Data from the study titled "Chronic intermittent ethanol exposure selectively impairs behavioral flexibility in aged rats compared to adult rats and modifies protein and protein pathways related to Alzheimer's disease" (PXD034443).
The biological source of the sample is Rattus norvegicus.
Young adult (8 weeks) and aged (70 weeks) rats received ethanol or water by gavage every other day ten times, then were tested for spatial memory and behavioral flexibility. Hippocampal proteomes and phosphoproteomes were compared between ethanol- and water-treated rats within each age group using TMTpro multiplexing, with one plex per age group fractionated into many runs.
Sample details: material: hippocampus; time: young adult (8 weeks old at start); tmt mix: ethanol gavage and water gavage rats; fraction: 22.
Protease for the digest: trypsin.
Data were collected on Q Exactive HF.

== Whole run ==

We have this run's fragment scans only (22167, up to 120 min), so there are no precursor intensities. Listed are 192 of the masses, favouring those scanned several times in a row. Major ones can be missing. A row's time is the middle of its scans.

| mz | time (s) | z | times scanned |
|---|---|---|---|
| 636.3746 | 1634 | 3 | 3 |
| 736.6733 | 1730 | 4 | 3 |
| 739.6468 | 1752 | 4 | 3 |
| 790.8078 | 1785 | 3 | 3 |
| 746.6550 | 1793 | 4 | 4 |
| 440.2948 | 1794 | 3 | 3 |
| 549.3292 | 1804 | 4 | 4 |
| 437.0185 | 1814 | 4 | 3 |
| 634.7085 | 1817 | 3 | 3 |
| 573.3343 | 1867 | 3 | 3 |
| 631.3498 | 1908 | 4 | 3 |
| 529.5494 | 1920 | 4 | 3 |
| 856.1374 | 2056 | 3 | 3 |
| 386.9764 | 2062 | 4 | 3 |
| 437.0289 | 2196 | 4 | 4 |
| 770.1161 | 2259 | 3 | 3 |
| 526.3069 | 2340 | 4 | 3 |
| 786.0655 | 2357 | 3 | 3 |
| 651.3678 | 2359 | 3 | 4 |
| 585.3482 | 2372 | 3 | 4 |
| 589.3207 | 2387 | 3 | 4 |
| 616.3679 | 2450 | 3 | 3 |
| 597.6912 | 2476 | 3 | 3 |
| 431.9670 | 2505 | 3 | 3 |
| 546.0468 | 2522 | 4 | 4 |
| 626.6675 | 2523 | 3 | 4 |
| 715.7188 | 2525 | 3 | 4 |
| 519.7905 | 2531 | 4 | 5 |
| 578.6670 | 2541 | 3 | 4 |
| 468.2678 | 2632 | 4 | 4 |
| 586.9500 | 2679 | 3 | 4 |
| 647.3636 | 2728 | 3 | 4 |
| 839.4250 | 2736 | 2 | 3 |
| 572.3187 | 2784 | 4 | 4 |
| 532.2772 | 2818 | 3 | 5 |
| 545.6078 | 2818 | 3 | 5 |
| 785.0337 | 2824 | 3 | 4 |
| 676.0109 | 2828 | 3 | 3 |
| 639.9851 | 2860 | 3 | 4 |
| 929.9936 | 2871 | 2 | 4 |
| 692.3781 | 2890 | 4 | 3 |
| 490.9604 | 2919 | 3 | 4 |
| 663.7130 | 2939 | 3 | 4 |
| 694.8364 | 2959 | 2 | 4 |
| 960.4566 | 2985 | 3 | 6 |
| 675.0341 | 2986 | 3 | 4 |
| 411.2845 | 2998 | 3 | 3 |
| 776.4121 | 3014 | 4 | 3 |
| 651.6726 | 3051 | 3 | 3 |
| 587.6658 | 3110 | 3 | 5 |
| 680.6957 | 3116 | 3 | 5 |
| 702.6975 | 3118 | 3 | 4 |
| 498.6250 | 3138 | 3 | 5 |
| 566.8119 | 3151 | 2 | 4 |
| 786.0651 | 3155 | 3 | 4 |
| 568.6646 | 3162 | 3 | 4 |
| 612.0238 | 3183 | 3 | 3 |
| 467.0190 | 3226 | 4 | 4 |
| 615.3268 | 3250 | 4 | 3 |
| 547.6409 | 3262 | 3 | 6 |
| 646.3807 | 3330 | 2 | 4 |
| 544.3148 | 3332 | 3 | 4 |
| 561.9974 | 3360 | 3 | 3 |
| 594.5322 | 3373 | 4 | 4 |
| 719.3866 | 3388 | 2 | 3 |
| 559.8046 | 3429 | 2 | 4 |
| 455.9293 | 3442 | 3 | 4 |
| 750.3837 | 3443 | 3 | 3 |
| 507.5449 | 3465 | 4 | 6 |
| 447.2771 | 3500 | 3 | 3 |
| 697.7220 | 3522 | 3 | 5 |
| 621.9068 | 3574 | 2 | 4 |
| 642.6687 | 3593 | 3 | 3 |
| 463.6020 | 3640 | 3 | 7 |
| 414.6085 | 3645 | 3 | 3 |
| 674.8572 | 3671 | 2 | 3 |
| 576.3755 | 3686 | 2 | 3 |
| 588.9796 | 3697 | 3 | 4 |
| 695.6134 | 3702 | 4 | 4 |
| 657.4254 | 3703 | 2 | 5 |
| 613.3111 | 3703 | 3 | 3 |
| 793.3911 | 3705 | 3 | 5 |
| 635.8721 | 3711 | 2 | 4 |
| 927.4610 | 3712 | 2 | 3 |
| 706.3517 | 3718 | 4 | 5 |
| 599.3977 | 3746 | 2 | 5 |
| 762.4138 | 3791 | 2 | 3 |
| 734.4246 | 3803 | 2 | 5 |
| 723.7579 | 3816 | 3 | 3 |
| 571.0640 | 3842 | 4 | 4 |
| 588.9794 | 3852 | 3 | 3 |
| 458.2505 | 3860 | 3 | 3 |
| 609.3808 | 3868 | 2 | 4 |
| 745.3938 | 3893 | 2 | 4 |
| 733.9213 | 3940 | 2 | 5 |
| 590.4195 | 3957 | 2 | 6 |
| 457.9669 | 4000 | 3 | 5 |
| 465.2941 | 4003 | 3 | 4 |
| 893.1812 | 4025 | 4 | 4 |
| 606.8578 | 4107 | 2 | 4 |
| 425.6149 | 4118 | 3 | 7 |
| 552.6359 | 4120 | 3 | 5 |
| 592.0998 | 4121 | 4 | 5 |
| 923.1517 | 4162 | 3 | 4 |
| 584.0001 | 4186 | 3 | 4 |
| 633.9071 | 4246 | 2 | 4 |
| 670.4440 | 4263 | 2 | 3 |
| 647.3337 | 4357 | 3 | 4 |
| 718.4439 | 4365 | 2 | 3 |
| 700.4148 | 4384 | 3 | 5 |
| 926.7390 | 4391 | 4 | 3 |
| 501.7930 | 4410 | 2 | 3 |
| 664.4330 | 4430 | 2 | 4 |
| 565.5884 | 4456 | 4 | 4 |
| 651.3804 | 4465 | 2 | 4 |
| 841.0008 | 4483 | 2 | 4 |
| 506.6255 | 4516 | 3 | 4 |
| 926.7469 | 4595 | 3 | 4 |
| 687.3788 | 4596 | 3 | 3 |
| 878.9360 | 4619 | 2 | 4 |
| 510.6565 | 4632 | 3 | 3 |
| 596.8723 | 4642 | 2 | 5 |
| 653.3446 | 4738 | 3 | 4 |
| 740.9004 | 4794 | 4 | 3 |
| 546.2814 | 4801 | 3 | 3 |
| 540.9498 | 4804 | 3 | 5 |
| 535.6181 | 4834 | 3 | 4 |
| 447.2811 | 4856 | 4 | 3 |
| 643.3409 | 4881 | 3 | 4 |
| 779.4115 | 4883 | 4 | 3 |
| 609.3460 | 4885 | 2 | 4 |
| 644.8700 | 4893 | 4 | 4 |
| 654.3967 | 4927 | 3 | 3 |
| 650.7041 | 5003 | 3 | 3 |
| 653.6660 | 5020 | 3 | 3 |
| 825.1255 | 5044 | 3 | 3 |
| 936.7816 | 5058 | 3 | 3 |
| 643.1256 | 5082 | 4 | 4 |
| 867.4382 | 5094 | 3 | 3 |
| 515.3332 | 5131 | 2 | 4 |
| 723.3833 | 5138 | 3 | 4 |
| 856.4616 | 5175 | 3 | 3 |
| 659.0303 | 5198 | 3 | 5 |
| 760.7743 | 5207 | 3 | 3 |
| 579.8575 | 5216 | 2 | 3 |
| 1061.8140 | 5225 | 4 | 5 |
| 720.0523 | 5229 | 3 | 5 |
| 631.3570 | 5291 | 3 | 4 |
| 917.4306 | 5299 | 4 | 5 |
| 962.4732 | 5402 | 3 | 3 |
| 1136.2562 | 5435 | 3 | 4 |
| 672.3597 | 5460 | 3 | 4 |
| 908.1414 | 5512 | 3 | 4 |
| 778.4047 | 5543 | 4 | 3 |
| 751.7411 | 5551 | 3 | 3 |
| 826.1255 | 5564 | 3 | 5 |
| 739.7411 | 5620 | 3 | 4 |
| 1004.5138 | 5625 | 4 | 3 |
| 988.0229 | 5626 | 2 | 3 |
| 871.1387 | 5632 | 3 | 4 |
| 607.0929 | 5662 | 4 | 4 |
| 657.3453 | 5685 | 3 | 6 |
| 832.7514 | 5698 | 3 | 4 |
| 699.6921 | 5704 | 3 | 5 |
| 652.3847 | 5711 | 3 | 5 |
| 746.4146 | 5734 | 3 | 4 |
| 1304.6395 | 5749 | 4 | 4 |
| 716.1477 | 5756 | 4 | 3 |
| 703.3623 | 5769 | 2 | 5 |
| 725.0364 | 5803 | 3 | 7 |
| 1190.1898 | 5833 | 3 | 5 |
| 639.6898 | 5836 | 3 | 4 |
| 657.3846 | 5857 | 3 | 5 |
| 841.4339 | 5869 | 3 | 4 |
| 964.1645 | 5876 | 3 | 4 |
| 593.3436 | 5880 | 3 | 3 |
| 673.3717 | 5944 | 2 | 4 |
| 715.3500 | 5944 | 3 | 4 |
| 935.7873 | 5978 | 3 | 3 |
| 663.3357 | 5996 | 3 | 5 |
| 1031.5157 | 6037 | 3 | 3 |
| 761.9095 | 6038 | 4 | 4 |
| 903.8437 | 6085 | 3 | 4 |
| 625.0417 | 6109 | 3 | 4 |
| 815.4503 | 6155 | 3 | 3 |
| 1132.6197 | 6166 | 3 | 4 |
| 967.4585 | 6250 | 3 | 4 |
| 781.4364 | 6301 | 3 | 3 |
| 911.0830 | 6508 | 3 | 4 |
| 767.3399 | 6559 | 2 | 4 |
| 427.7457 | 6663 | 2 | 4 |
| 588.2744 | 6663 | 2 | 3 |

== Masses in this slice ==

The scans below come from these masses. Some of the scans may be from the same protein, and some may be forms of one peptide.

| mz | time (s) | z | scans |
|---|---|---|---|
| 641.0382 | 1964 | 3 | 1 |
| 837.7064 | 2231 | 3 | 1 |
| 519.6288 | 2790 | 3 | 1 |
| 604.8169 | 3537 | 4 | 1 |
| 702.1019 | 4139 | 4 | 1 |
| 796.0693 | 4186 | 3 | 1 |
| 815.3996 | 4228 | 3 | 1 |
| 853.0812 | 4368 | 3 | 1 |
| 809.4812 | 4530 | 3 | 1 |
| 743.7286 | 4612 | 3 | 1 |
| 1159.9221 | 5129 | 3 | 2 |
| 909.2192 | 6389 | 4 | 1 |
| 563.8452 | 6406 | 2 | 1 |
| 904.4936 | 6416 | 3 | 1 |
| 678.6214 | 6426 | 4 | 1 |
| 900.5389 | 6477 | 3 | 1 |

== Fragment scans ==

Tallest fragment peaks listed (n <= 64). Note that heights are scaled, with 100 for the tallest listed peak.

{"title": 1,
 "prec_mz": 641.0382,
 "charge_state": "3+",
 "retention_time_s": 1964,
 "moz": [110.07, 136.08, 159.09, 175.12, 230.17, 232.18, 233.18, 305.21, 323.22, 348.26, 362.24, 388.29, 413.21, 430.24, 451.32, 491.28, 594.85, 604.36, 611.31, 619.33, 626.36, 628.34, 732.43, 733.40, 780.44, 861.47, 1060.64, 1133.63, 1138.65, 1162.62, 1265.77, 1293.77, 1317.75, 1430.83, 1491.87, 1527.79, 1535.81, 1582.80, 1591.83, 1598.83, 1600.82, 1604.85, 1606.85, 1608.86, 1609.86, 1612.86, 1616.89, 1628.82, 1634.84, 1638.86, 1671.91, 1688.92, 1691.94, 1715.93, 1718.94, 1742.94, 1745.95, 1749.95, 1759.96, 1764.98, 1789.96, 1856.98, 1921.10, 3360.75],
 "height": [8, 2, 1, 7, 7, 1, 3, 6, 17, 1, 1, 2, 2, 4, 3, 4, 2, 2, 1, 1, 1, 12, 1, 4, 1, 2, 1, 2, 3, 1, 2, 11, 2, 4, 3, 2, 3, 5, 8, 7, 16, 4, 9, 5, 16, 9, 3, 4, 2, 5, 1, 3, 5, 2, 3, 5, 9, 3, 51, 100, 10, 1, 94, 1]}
Peptide call: (+304.21)-GEIEQK(+304.21)PTPASR (90%)
From: FERM, ARHGEF and pleckstrin domain-containing protein 1 (Farp1, F1LYQ8)
Assignments: 175.12 = y(1) +R, 430.24 = y(4) +PAS, 628.34 = y(6) +PT, 1060.64 = y(7) +K(+304.21), 594.85 = y(8)²⁺ +Q, 1317.75 = y(9) +E, 1430.83 = y(10) +I, 780.44 = y(11)²⁺ +E, 362.24 = b(1) +(+304.21)-G, 491.28 = b(2) +E, 604.36 = b(3) +I, 733.40 = b(4) +E, 861.47 = b(5) +Q, 1293.77 = b(6) +K(+304.21), 1491.87 = b(8) +PT, 413.21 = y(4)-NH3, 611.31 = y(6)-NH3, 1265.77 = a(6), 1921.10 = prec, 305.21 = tag ion

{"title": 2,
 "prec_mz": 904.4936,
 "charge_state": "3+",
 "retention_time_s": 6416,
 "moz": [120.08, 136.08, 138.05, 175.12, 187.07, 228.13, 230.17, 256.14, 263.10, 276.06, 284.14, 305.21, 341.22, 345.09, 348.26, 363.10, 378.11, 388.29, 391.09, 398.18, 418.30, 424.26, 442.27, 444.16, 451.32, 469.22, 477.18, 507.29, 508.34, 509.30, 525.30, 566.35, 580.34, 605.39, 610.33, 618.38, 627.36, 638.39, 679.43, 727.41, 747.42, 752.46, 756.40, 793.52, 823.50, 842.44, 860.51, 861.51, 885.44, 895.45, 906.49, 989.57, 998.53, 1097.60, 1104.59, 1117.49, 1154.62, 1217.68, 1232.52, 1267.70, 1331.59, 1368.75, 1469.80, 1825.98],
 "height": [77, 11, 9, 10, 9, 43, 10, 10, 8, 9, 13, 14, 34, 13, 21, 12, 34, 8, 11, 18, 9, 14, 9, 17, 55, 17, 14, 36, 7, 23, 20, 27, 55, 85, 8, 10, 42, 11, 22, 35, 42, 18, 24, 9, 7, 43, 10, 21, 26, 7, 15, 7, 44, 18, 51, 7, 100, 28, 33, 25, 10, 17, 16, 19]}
Peptide call: (+304.21)-IEAELQDIC(+57.02)SDVLELLDK(+304.21) (90%)
From: 14-3-3 protein beta/alpha (Ywhab, P35213)
Assignments: 451.32 = y(1) +K(+304.21), 566.35 = y(2) +D, 679.43 = y(3) +L, 418.30 = b(1) +(+304.21)-I, 618.38 = b(3) +EA, 747.42 = b(4) +E, 860.51 = b(5) +L, 305.21 = tag ion

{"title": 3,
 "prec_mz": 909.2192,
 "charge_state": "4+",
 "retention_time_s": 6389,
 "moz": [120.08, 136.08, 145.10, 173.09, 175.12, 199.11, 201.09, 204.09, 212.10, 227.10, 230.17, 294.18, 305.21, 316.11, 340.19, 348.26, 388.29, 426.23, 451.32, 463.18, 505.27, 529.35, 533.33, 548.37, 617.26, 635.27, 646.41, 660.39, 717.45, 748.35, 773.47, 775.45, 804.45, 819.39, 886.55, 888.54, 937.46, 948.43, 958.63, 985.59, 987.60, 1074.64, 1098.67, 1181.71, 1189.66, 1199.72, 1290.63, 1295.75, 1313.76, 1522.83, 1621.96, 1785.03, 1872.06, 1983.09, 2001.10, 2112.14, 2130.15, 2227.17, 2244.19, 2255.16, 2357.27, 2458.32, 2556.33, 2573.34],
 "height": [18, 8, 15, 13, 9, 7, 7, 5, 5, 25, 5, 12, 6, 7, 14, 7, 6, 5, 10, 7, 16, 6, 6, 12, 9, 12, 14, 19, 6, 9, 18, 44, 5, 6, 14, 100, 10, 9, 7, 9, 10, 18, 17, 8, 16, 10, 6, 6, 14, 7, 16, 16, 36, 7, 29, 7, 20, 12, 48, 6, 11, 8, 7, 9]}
Peptide call: TAFDEAIAELDTLNEESYK(+304.21)DSTLIMQLLR (99%)
From: 14-3-3 protein beta/alpha (Ywhab, P35213)
Assignments: 175.12 = y(1) +R, 529.35 = y(4) +QLL, 660.39 = y(5) +M, 773.47 = y(6) +I, 886.55 = y(7) +L, 987.60 = y(8) +T, 1074.64 = y(9) +S, 1189.66 = y(10) +D, 1621.96 = y(11) +K(+304.21), 1785.03 = y(12) +Y, 1872.06 = y(13) +S, 2001.10 = y(14) +E, 2130.15 = y(15) +E, 2244.19 = y(16) +N, 2357.27 = y(17) +L, 2458.32 = y(18) +T, 2573.34 = y(19) +D, 173.09 = b(2) +TA, 635.27 = b(6), 748.35 = b(7) +I, 819.39 = b(8) +A, 948.43 = b(9) +E, 1983.09 = y(14)-H2O, 2112.14 = y(15)-H2O, 2227.17 = y(16)-NH3, 2556.33 = y(19)-NH3, 617.26 = b(6)-H2O, 145.10 = a(2), 201.09 = int EA, 316.11 = int DEA, 463.18 = int AFDE, 120.08 = immonium F, 136.08 = immonium Y, 305.21 = tag ion

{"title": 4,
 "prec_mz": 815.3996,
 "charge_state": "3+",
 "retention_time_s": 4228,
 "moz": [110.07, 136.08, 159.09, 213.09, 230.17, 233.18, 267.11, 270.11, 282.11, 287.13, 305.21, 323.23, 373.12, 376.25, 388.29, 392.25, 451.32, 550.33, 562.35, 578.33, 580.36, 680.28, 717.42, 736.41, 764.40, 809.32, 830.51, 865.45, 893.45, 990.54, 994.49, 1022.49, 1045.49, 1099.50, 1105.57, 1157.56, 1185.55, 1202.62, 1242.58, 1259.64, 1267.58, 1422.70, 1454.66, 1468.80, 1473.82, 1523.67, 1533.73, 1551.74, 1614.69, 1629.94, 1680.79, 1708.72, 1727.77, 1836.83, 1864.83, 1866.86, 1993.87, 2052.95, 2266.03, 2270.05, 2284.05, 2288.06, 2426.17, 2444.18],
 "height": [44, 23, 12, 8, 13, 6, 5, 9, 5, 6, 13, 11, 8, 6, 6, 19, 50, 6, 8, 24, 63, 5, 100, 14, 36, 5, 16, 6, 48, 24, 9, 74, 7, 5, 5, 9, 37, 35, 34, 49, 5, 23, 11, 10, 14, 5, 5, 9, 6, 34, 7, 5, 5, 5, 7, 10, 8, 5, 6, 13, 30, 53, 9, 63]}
Peptide call: (+304.21)-SWWEEYGPDC(+57.02)LHEK(+304.21) (99%)
From: Sodium/potassium-transporting ATPase subunit beta-1-interacting protein (Nkain4, A0ABK0LQK9)
Assignments: 451.32 = y(1) +K(+304.21), 580.36 = y(2) +E, 717.42 = y(3) +H, 830.51 = y(4) +L, 990.54 = y(5) +C(+57.02), 1105.57 = y(6) +D, 1202.62 = y(7) +P, 1259.64 = y(8) +G, 1422.70 = y(9) +Y, 1551.74 = y(10) +E, 1680.79 = y(11) +E, 1866.86 = y(12) +W, 2052.95 = y(13) +W, 392.25 = b(1) +(+304.21)-S, 578.33 = b(2) +W, 764.40 = b(3) +W, 893.45 = b(4) +E, 1022.49 = b(5) +E, 1185.55 = b(6) +Y, 1242.58 = b(7) +G, 1454.66 = b(9) +PD, 1614.69 = b(10) +C(+57.02), 1727.77 = b(11) +L, 1864.83 = b(12) +H, 1993.87 = b(13) +E, 562.35 = y(2)-H2O, 1533.73 = y(10)-H2O, 550.33 = a(2), 736.41 = a(3), 865.45 = a(4), 994.49 = a(5), 1157.56 = a(6), 1836.83 = a(12), 2444.18 = prec, 213.09 = int PD, 267.11 = int HE, 270.11 = int GPD, 373.12 = int PDC(+57.02), 110.07 = immonium H, 136.08 = immonium Y, 159.09 = immonium W, 305.21 = tag ion

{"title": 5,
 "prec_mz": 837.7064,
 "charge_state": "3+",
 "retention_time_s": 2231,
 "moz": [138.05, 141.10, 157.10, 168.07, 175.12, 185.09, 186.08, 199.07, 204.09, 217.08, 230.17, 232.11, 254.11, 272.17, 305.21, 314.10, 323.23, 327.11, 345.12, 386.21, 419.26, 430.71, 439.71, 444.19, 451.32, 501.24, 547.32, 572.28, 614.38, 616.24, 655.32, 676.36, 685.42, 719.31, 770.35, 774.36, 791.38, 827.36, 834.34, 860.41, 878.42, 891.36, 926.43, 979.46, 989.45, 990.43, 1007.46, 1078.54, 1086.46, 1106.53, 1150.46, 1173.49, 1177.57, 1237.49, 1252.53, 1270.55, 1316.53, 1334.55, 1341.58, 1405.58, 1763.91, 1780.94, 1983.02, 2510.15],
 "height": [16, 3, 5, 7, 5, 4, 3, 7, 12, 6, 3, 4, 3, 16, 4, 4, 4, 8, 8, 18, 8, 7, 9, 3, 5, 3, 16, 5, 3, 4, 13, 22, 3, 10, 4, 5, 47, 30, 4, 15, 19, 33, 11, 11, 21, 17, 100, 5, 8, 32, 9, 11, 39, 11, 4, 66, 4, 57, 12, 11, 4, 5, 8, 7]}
Peptide call: (+304.21)-NQEDSEVAPSC(+57.02)VGDM(+15.99)ADNPR (99%)
From: Septin-9 (Septin9, A6HL12)
Assignments: 175.12 = y(1) +R, 272.17 = y(2) +P, 386.21 = y(3) +N, 501.24 = y(4) +D, 572.28 = y(5) +A, 719.31 = y(6) +M(+15.99), 834.34 = y(7) +D, 891.36 = y(8) +G, 990.43 = y(9) +V, 1150.46 = y(10) +C(+57.02), 1237.49 = y(11) +S, 1334.55 = y(12) +P, 1405.58 = y(13) +A, 419.26 = b(1) +(+304.21)-N, 547.32 = b(2) +Q, 676.36 = b(3) +E, 791.38 = b(4) +D, 878.42 = b(5) +S, 1007.46 = b(6) +E, 1106.53 = b(7) +V, 1177.57 = b(8) +A, 655.32 = y(6)-CH4SO, 770.35 = y(7)-CH4SO, 827.36 = y(8)-CH4SO, 926.43 = y(9)-CH4SO, 1086.46 = y(10)-CH4SO, 1173.49 = y(11)-CH4SO, 1270.55 = y(12)-CH4SO, 1316.53 = y(12)-H2O, 1341.58 = y(13)-CH4SO, 774.36 = b(4)-NH3, 860.41 = b(5)-H2O, 989.45 = b(6)-H2O, 979.46 = a(6), 1078.54 = a(7), 157.10 = int VG, 185.09 = int PS, 199.07 = int SE-H2O, 217.08 = int SE, 327.11 = int PSC(+57.02)-H2O, 345.12 = int PSC(+57.02), 444.19 = int PSC(+57.02)V, 616.24 = int PSC(+57.02)VGD, 305.21 = tag ion

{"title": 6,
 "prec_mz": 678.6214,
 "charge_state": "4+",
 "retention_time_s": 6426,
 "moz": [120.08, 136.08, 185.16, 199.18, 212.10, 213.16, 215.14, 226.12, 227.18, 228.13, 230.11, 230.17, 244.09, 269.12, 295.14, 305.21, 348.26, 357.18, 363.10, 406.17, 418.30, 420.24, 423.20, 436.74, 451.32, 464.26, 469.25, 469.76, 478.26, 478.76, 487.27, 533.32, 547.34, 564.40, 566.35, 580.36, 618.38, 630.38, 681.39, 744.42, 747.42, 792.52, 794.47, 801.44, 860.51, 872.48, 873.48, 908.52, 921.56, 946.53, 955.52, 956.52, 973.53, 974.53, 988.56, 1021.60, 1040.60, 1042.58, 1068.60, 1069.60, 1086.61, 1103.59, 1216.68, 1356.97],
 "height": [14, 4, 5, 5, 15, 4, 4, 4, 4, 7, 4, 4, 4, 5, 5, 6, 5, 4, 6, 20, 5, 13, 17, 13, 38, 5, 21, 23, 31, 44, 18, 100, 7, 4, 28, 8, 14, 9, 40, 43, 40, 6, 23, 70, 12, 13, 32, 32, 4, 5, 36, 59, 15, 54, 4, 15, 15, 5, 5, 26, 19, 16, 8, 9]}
The same neutral mass as scan 2, at another charge and at about the same time. The peaks in common include scan 2's b(1), b(3), b(4), b(5), y(1) and y(2).
Peptide call: (+304.21)-IEAELQDIC(+57.02)SDVLELLDK(+304.21) (99%)
From: 14-3-3 protein beta/alpha (Ywhab, P35213)
Assignments: 451.32 = y(1) +K(+304.21), 566.35 = y(2) +D, 792.52 = y(4) +LL, 921.56 = y(5) +E, 418.30 = b(1) +(+304.21)-I, 547.34 = b(2) +E, 618.38 = b(3) +A, 747.42 = b(4) +E, 860.51 = b(5) +L, 988.56 = b(6) +Q, 1103.59 = b(7) +D, 1216.68 = b(8) +I, 357.18 = int LQD, 363.10 = int C(+57.02)SD, 305.21 = tag ion

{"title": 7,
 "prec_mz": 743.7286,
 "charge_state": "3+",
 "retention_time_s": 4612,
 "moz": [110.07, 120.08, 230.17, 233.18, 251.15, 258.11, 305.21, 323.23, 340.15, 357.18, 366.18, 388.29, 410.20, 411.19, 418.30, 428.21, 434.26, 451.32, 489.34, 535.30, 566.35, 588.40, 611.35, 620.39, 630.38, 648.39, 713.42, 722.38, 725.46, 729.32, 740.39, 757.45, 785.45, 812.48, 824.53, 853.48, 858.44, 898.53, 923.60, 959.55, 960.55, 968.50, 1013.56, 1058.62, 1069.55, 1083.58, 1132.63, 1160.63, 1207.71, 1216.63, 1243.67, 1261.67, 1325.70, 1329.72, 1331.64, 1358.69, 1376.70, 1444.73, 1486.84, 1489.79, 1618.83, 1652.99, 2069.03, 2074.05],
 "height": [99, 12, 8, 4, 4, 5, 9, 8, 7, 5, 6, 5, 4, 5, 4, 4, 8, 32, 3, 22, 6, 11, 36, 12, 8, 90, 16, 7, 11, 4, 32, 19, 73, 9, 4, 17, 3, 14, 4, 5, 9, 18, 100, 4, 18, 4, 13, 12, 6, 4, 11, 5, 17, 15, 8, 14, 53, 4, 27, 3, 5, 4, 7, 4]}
Peptide call: (+304.21)-ETLHLDFTDLEC(+57.02)K(+304.21) (99%)
From: Autophagy related 2B (Atg2b, F1MAF8)
Assignments: 451.32 = y(1) +K(+304.21), 611.35 = y(2) +C(+57.02), 740.39 = y(3) +E, 853.48 = y(4) +L, 968.50 = y(5) +D, 1069.55 = y(6) +T, 1216.63 = y(7) +F, 1331.64 = y(8) +D, 1444.73 = y(9) +L, 434.26 = b(1) +(+304.21)-E, 535.30 = b(2) +T, 648.39 = b(3) +L, 785.45 = b(4) +H, 898.53 = b(5) +L, 1013.56 = b(6) +D, 1160.63 = b(7) +F, 1261.67 = b(8) +T, 1376.70 = b(9) +D, 1489.79 = b(10) +L, 1618.83 = b(11) +E, 722.38 = y(3)-H2O, 630.38 = b(3)-H2O, 1243.67 = b(8)-H2O, 1358.69 = b(9)-H2O, 620.39 = a(3), 757.45 = a(4), 1132.63 = a(7), 251.15 = int LH, 366.18 = int HLD, 110.07 = immonium H, 120.08 = immonium F, 305.21 = tag ion

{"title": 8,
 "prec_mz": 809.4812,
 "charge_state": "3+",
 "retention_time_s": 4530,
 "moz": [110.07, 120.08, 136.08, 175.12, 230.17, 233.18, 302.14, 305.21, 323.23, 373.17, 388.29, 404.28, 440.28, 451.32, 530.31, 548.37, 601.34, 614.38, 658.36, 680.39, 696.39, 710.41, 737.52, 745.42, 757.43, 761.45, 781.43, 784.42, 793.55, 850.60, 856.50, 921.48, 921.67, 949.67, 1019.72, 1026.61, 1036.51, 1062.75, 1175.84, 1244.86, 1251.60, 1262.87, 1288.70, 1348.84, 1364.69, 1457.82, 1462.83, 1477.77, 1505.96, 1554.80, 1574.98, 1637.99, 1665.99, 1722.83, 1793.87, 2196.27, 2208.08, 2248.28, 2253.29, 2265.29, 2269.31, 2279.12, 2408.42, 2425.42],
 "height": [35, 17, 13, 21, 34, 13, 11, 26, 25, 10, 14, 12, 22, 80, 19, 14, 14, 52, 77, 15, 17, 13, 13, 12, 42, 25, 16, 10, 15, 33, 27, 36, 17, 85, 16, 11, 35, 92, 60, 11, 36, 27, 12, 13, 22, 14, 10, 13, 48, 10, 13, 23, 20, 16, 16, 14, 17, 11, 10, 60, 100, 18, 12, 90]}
Peptide call: (+304.21)-K(+304.21)LVILSQDC(+57.02)FYK(+304.21) (99%)
From: Uridine-cytidine kinase (Uck1, F7EXY3)
Assignments: 451.32 = y(1) +K(+304.21), 614.38 = y(2) +Y, 761.45 = y(3) +F, 921.48 = y(4) +C(+57.02), 1036.51 = y(5) +D, 1251.60 = y(7) +SQ, 1364.69 = y(8) +L, 1477.77 = y(9) +I, 737.52 = b(1) +(+304.21)-K(+304.21), 850.60 = b(2) +L, 949.67 = b(3) +V, 1062.75 = b(4) +I, 1175.84 = b(5) +L, 1262.87 = b(6) +S, 1505.96 = b(8) +QD, 1665.99 = b(9) +C(+57.02), 1244.86 = b(6)-H2O, 921.67 = a(3), 1637.99 = a(9), 120.08 = immonium F, 136.08 = immonium Y, 305.21 = tag ion
Apparently also in the isolation window: (+304.21)-VSDAISTQYPVVDHEFDAVVVGAGGAGLR (4+), giving 175.12 = y(1), 530.31 = y(6), 601.34 = y(7), 658.36 = y(8), 757.43 = y(9), 856.50 = y(10), 1026.61 = y(12), 1288.70 = y(14), 1554.80 = y(16), 2208.08 = b(17), 2279.12 = b(18)

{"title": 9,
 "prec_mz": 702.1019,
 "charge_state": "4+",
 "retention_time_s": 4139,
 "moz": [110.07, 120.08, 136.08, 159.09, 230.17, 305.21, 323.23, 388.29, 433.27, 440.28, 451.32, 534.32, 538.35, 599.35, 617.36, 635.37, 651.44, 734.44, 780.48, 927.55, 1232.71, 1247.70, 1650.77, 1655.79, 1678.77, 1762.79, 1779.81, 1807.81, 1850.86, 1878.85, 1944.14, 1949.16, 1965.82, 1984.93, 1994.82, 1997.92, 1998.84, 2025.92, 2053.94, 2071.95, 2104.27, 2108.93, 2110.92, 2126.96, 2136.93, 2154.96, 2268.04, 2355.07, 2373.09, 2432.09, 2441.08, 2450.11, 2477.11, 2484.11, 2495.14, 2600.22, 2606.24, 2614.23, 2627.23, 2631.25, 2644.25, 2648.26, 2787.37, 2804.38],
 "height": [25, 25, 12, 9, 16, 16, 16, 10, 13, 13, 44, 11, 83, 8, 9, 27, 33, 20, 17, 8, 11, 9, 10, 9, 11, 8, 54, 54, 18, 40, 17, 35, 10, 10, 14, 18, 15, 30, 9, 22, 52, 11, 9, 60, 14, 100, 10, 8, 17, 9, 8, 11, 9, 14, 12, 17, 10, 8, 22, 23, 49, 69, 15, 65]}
Peptide call: (+304.21)-QTTVSNSQQAYQEAFEISK(+304.21), carrying a calcium ion in place of two protons (+37.947 Da) at an undetermined site (90%)
From: 14-3-3 protein beta/alpha (Ywhab, P35213)
Assignments: 451.32 = y(1) +K(+304.21), 538.35 = y(2) +S, 651.44 = y(3) +I, 780.48 = y(4) +E, 927.55 = y(5) +F, 1655.79 = y(11), 1984.93 = y(14) +NSQ, 2071.95 = y(15) +S, 433.27 = b(1) +(+304.21)-Q, 534.32 = b(2) +T, 635.37 = b(3) +T, 734.44 = b(4) +V, 1807.81 = b(13), 1878.85 = b(14) +A, 2025.92 = b(15) +F, 2154.96 = b(16) +E, 2268.04 = b(17) +I, 2355.07 = b(18) +S, 2053.94 = y(15)-H2O, 617.36 = b(3)-H2O, 2136.93 = b(16)-H2O, 1779.81 = a(13), 1850.86 = a(14), 1997.92 = a(15), 2126.96 = a(16), 120.08 = immonium F, 136.08 = immonium Y, 305.21 = tag ion

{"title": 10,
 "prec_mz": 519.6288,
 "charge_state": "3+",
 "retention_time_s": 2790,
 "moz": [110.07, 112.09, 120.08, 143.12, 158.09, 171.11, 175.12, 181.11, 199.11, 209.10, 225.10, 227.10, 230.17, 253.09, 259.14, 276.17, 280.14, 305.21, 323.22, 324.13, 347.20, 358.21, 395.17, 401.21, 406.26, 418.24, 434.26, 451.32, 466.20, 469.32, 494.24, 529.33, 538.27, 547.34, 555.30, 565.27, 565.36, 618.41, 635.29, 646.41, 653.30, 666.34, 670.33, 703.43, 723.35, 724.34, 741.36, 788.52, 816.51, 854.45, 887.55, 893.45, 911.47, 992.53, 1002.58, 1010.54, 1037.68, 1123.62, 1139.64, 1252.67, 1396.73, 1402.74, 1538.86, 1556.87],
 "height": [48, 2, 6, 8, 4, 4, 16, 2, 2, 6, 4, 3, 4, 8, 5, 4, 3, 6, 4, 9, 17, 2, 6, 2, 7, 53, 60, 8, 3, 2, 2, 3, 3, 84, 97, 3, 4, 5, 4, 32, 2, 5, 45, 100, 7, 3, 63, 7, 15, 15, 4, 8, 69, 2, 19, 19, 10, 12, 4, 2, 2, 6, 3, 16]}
Peptide call: (+304.21)-ELVGLADHAATR (99%)
From: Transmembrane protein 151A (Tmem151a, M0RAG0)
Assignments: 175.12 = y(1) +R, 276.17 = y(2) +T, 347.20 = y(3) +A, 418.24 = y(4) +A, 555.30 = y(5) +H, 670.33 = y(6) +D, 741.36 = y(7) +A, 854.45 = y(8) +L, 911.47 = y(9) +G, 1010.54 = y(10) +V, 1123.62 = y(11) +L, 434.26 = b(1) +(+304.21)-E, 547.34 = b(2) +L, 646.41 = b(3) +V, 703.43 = b(4) +G, 816.51 = b(5) +L, 887.55 = b(6) +A, 1002.58 = b(7) +D, 1139.64 = b(8) +H, 158.09 = y(1)-NH3, 259.14 = y(2)-NH3, 401.21 = y(4)-NH3, 538.27 = y(5)-NH3, 653.30 = y(6)-NH3, 723.35 = y(7)-H2O, 724.34 = y(7)-NH3, 893.45 = y(9)-H2O, 992.53 = y(10)-H2O, 529.33 = b(2)-H2O, 406.26 = a(1), 618.41 = a(3), 788.52 = a(5), 1556.87 = prec, 143.12 = int GL-CO, 171.11 = int GL, 181.11 = int HA-CO, 209.10 = int HA, 225.10 = int DH-CO, 253.09 = int DH, 280.14 = int HAA, 324.13 = int ADH, 395.17 = int ADHA, 110.07 = immonium H, 112.09 = immonium R-NH3, 305.21 = tag ion

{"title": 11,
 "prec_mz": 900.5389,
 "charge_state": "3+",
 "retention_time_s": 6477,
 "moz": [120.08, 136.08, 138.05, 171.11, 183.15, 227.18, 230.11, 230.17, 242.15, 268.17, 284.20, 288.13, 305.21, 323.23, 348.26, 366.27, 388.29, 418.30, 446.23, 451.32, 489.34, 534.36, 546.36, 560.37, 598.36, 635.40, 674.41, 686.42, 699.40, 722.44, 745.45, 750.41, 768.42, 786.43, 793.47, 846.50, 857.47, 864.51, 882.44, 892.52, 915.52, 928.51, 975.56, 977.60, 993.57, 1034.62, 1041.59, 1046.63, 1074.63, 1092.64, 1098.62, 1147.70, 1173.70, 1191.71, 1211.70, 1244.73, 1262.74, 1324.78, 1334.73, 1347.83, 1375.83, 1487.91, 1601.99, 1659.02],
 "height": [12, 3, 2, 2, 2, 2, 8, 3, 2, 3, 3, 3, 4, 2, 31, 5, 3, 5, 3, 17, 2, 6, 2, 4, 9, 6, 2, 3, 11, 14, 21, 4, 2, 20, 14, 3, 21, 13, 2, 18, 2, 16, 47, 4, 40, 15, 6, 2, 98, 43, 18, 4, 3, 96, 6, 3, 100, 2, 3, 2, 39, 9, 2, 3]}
Peptide call: (+304.21)-IAAQGFTVVAILLGLAASTM(+15.99)K(+304.21) (99%)
From: HIG1 domain family, member 2A (Higd2a, F7FGX2)
Assignments: 451.32 = y(1) +K(+304.21), 598.36 = y(2) +M(+15.99), 699.40 = y(3) +T, 786.43 = y(4) +S, 857.47 = y(5) +A, 928.51 = y(6) +A, 1041.59 = y(7) +L, 1098.62 = y(8) +G, 1211.70 = y(9) +L, 1324.78 = y(10) +L, 418.30 = b(1) +(+304.21)-I, 489.34 = b(2) +A, 560.37 = b(3) +A, 745.45 = b(5) +QG, 892.52 = b(6) +F, 993.57 = b(7) +T, 1092.64 = b(8) +V, 1191.71 = b(9) +V, 1262.74 = b(10) +A, 1375.83 = b(11) +I, 1601.99 = b(13) +LL, 1659.02 = b(14) +G, 534.36 = y(2)-CH4SO, 635.40 = y(3)-CH4SO, 722.44 = y(4)-CH4SO, 768.42 = y(4)-H2O, 793.47 = y(5)-CH4SO, 864.51 = y(6)-CH4SO, 977.60 = y(7)-CH4SO, 1034.62 = y(8)-CH4SO, 1147.70 = y(9)-CH4SO, 975.56 = b(7)-H2O, 1074.63 = b(8)-H2O, 1173.70 = b(9)-H2O, 1244.73 = b(10)-H2O, 1347.83 = a(11), 171.11 = int VA, 227.18 = int IL, 230.11 = int AAS, 242.15 = int GLA, 284.20 = int VAI, 120.08 = immonium F, 305.21 = tag ion

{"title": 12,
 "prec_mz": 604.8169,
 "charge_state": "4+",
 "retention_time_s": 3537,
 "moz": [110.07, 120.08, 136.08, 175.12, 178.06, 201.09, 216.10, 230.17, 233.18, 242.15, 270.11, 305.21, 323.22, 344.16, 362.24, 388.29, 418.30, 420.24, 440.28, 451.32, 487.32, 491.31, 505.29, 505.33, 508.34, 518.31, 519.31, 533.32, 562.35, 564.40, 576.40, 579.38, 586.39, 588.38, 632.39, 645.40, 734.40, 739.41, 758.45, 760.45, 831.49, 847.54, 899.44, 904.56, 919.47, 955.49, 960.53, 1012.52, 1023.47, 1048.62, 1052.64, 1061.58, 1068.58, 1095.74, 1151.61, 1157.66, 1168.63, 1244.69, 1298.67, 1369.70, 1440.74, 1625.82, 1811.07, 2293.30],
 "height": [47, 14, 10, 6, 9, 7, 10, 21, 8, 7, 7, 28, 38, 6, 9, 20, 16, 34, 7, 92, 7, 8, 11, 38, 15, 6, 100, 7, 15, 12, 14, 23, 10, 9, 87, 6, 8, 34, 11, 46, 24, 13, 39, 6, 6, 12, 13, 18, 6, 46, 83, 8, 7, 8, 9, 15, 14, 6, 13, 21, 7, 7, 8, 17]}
Peptide call: (+304.21)-DVLQAETSQQLC(+57.02)C(+57.02)QK(+304.21) (99%)
From: Sorting nexin (Snx6, A0A8I5ZS69)
Assignments: 451.32 = y(1) +K(+304.21), 579.38 = y(2) +Q, 739.41 = y(3) +C(+57.02), 899.44 = y(4) +C(+57.02), 1012.52 = y(5) +L, 420.24 = b(1) +(+304.21)-D, 519.31 = b(2) +V, 632.39 = b(3) +L, 760.45 = b(4) +Q, 831.49 = b(5) +A, 960.53 = b(6) +E, 1061.58 = b(7) +T, 562.35 = y(2)-NH3, 491.31 = a(2), 201.09 = int AE, 216.10 = int SQ, 242.15 = int LQ, 344.16 = int SQQ, 305.21 = tag ion

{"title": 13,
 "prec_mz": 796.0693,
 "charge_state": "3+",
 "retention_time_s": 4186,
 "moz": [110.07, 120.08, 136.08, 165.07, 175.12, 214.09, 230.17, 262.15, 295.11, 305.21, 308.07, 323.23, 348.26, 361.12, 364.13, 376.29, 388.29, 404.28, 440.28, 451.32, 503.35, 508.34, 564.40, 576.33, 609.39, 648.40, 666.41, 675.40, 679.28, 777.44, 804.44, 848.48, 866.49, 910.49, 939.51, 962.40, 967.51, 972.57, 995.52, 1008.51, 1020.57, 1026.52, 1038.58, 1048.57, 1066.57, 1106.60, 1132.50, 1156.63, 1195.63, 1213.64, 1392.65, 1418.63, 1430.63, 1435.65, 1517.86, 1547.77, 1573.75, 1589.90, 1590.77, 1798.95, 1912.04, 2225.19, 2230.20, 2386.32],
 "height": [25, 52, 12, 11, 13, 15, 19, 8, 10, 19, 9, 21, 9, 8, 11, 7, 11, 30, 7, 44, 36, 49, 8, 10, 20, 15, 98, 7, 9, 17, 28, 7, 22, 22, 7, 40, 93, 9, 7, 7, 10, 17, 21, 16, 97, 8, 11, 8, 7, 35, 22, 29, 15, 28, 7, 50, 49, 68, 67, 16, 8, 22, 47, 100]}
Peptide call: (+304.21)-VVYEN(+0.98)GVFM(+15.99)C(+57.02)AEGTGK(+304.21) (98%)
From: Dihydropyrimidinase-related protein 5 (Dpysl5, Q9JHU0)
Assignments: 451.32 = y(1) +K(+304.21), 508.34 = y(2) +G, 609.39 = y(3) +T, 866.49 = y(6) +AEG, 1026.52 = y(7) +C(+57.02), 404.28 = b(1) +(+304.21)-V, 503.35 = b(2) +V, 666.41 = b(3) +Y, 910.49 = b(5) +EN(+0.98), 967.51 = b(6) +G, 1066.57 = b(7) +V, 1213.64 = b(8) +F, 848.48 = y(6)-H2O, 1008.51 = y(7)-H2O, 648.40 = b(3)-H2O, 777.44 = b(4)-H2O, 1048.57 = b(7)-H2O, 1195.63 = b(8)-H2O, 1573.75 = b(11)-H2O, 376.29 = a(1), 939.51 = a(6), 1038.58 = a(7), 295.11 = int FM(+15.99), 308.07 = int M(+15.99)C(+57.02), 361.12 = int C(+57.02)AE, 120.08 = immonium F, 136.08 = immonium Y, 305.21 = tag ion

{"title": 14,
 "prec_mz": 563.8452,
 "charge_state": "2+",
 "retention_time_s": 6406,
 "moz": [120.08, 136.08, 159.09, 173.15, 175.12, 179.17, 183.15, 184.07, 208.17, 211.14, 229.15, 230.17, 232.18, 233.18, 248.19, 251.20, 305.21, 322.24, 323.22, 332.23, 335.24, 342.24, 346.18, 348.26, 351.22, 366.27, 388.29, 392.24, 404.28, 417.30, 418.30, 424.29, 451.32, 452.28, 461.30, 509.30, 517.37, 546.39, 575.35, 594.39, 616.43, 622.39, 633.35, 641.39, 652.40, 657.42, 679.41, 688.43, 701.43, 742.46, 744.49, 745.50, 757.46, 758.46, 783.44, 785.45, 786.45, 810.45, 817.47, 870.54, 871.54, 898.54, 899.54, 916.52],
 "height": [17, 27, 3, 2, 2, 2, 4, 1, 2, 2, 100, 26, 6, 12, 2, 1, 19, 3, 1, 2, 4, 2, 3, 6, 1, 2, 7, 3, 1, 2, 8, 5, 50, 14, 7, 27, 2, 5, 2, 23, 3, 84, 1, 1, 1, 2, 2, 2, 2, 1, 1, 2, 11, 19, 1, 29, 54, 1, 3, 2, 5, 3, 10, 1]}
Peptide call: (+304.21)-FGLYLPL (85%)
From: Electrogenic aspartate/glutamate antiporter SLC25A13, mitochondrial (Slc25a13, F1LZW6)
Assignments: 229.15 = y(2) +PL, 342.24 = y(3) +L, 452.28 = b(1) +(+304.21)-F, 509.30 = b(2) +G, 622.39 = b(3) +L, 785.45 = b(4) +Y, 898.54 = b(5) +L, 211.14 = y(2)-H2O, 424.29 = a(1), 594.39 = a(3), 757.46 = a(4), 870.54 = a(5), 120.08 = immonium F, 136.08 = immonium Y, 305.21 = tag ion

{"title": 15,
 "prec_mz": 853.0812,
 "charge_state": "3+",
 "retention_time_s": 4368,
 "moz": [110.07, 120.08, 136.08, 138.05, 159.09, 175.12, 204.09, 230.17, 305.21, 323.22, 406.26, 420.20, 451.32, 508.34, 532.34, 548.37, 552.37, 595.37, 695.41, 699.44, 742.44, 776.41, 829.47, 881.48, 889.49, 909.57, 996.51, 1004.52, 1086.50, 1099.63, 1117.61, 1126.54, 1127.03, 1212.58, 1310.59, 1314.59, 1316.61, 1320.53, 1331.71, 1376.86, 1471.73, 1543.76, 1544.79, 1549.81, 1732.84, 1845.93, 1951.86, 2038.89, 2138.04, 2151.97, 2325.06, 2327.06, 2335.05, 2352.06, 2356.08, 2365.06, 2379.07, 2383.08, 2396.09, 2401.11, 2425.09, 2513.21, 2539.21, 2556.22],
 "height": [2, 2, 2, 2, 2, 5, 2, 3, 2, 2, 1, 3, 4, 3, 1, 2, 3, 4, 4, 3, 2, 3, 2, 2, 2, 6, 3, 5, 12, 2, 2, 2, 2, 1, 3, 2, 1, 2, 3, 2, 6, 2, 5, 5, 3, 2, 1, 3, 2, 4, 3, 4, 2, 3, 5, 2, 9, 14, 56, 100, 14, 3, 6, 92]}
Peptide call: (+304.21)-TISASTQVQGGDFNLYENMR with a sodium ion in place of a proton (+21.982 Da); the site is not settled (40%)
From: Dihydropyrimidinase-related protein 5 (Dpysl5, Q9JHU0), if the peptide is right
Assignments: 175.12 = y(1) +R, 420.20 = y(3) +NM, 1086.50 = y(8), 1951.86 = y(17), 2038.89 = y(18) +S, 2151.97 = y(19) +I, 406.26 = b(1) +(+304.21)-T, 1471.73 = b(12), 1732.84 = b(14) +FN, 1845.93 = b(15) +L, 2138.04 = b(17) +YE, 1320.53 = y(11)-NH3, 120.08 = immonium F, 136.08 = immonium Y, 305.21 = tag ion

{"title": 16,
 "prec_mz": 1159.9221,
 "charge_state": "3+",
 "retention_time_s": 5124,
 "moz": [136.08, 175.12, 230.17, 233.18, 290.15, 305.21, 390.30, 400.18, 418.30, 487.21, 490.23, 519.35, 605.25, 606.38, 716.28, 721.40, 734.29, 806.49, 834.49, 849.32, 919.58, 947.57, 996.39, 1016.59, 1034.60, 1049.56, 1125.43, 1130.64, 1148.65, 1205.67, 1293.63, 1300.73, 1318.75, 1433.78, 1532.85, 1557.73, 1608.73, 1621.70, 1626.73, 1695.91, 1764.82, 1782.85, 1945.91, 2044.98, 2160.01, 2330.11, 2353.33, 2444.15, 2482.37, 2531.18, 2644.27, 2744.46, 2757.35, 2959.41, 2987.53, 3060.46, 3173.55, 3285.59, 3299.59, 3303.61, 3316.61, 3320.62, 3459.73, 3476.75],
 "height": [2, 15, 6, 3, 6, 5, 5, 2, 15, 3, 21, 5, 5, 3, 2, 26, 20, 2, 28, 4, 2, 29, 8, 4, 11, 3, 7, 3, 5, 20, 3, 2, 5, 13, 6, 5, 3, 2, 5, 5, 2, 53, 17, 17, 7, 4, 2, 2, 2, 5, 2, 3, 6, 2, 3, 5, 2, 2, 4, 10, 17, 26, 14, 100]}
Peptide call: (+304.21)-ITSDLLSNGIDVYPQK(+304.21)EFDEDAEDR (99%)
From: Septin-9 (Septin9, A6HL12)
Assignments: 175.12 = y(1) +R, 290.15 = y(2) +D, 490.23 = y(4) +AE, 605.25 = y(5) +D, 734.29 = y(6) +E, 849.32 = y(7) +D, 996.39 = y(8) +F, 1125.43 = y(9) +E, 1557.73 = y(10) +K(+304.21), 1782.85 = y(12) +PQ, 1945.91 = y(13) +Y, 2044.98 = y(14) +V, 2160.01 = y(15) +D, 2330.11 = y(17) +GI, 2444.15 = y(18) +N, 2531.18 = y(19) +S, 2644.27 = y(20) +L, 2757.35 = y(21) +L, 2959.41 = y(23) +SD, 3060.46 = y(24) +T, 418.30 = b(1) +(+304.21)-I, 519.35 = b(2) +T, 606.38 = b(3) +S, 721.40 = b(4) +D, 834.49 = b(5) +L, 947.57 = b(6) +L, 1034.60 = b(7) +S, 1148.65 = b(8) +N, 1205.67 = b(9) +G, 1318.75 = b(10) +I, 1433.78 = b(11) +D, 1532.85 = b(12) +V, 1695.91 = b(13) +Y, 2353.33 = b(16) +PQK(+304.21), 2482.37 = b(17) +E, 2744.46 = b(19) +FD, 3303.61 = b(24), 716.28 = y(6)-H2O, 1764.82 = y(12)-H2O, 1016.59 = b(7)-H2O, 1130.64 = b(8)-H2O, 1300.73 = b(10)-H2O, 390.30 = a(1), 806.49 = a(5), 919.58 = a(6), 400.18 = int NGID, 1049.56 = int PQK(+304.21)EFD, 136.08 = immonium Y, 305.21 = tag ion

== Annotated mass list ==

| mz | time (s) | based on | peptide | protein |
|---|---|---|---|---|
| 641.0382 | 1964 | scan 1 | (+304.21)-GEIEQK(+304.21)PTPASR | Farp1 |
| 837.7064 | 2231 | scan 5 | (+304.21)-NQEDSEVAPSC(+57.02)VGDM(+15.99)ADNPR | Septin9 |
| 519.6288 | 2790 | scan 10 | (+304.21)-ELVGLADHAATR | Tmem151a |
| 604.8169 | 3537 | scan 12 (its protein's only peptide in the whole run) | (+304.21)-DVLQAETSQQLC(+57.02)C(+57.02)QK(+304.21) | Snx6 (rests on one peptide) |
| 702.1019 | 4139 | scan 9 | (+304.21)-QTTVSNSQQAYQEAFEISK(+304.21) with a calcium ion in place of two protons (+37.947 Da); the site is not settled | Ywhab |
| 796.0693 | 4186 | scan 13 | (+304.21)-VVYEN(+0.98)GVFM(+15.99)C(+57.02)AEGTGK(+304.21) | Dpysl5 |
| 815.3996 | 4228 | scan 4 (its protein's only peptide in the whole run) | (+304.21)-SWWEEYGPDC(+57.02)LHEK(+304.21) | Nkain4 (rests on one peptide) |
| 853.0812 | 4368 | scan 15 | (+304.21)-TISASTQVQGGDFNLYENMR with a sodium ion in place of a proton (+21.982 Da) (unlocalised) (only a guess) | Dpysl5, if the peptide is right |
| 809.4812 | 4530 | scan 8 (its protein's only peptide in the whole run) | (+304.21)-K(+304.21)LVILSQDC(+57.02)FYK(+304.21) | Uck1 (rests on one peptide) |
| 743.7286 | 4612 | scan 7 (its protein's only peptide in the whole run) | (+304.21)-ETLHLDFTDLEC(+57.02)K(+304.21) | Atg2b (rests on one peptide) |
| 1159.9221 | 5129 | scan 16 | (+304.21)-ITSDLLSNGIDVYPQK(+304.21)EFDEDAEDR | Septin9 |
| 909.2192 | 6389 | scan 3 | TAFDEAIAELDTLNEESYK(+304.21)DSTLIMQLLR | Ywhab |
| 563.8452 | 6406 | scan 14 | (+304.21)-FGLYLPL | Slc25a13 |
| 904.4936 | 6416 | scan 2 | (+304.21)-IEAELQDIC(+57.02)SDVLELLDK(+304.21) | Ywhab |
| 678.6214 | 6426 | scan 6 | (+304.21)-IEAELQDIC(+57.02)SDVLELLDK(+304.21) | Ywhab |
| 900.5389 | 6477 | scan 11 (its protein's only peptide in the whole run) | (+304.21)-IAAQGFTVVAILLGLAASTM(+15.99)K(+304.21) | Higd2a (rests on one peptide) |

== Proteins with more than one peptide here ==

- Scans 2, 3, 6 and 9: 3 peptides of 14-3-3 protein beta/alpha (Ywhab, P35213). These scans cover residues 88-105, 141-159 and 196-224 of its 246 residues.
- Scans 5 and 16: 2 peptides of Septin-9 (Septin9, A6HL12). These scans cover residues 229-248 and 452-476 of its 576 residues.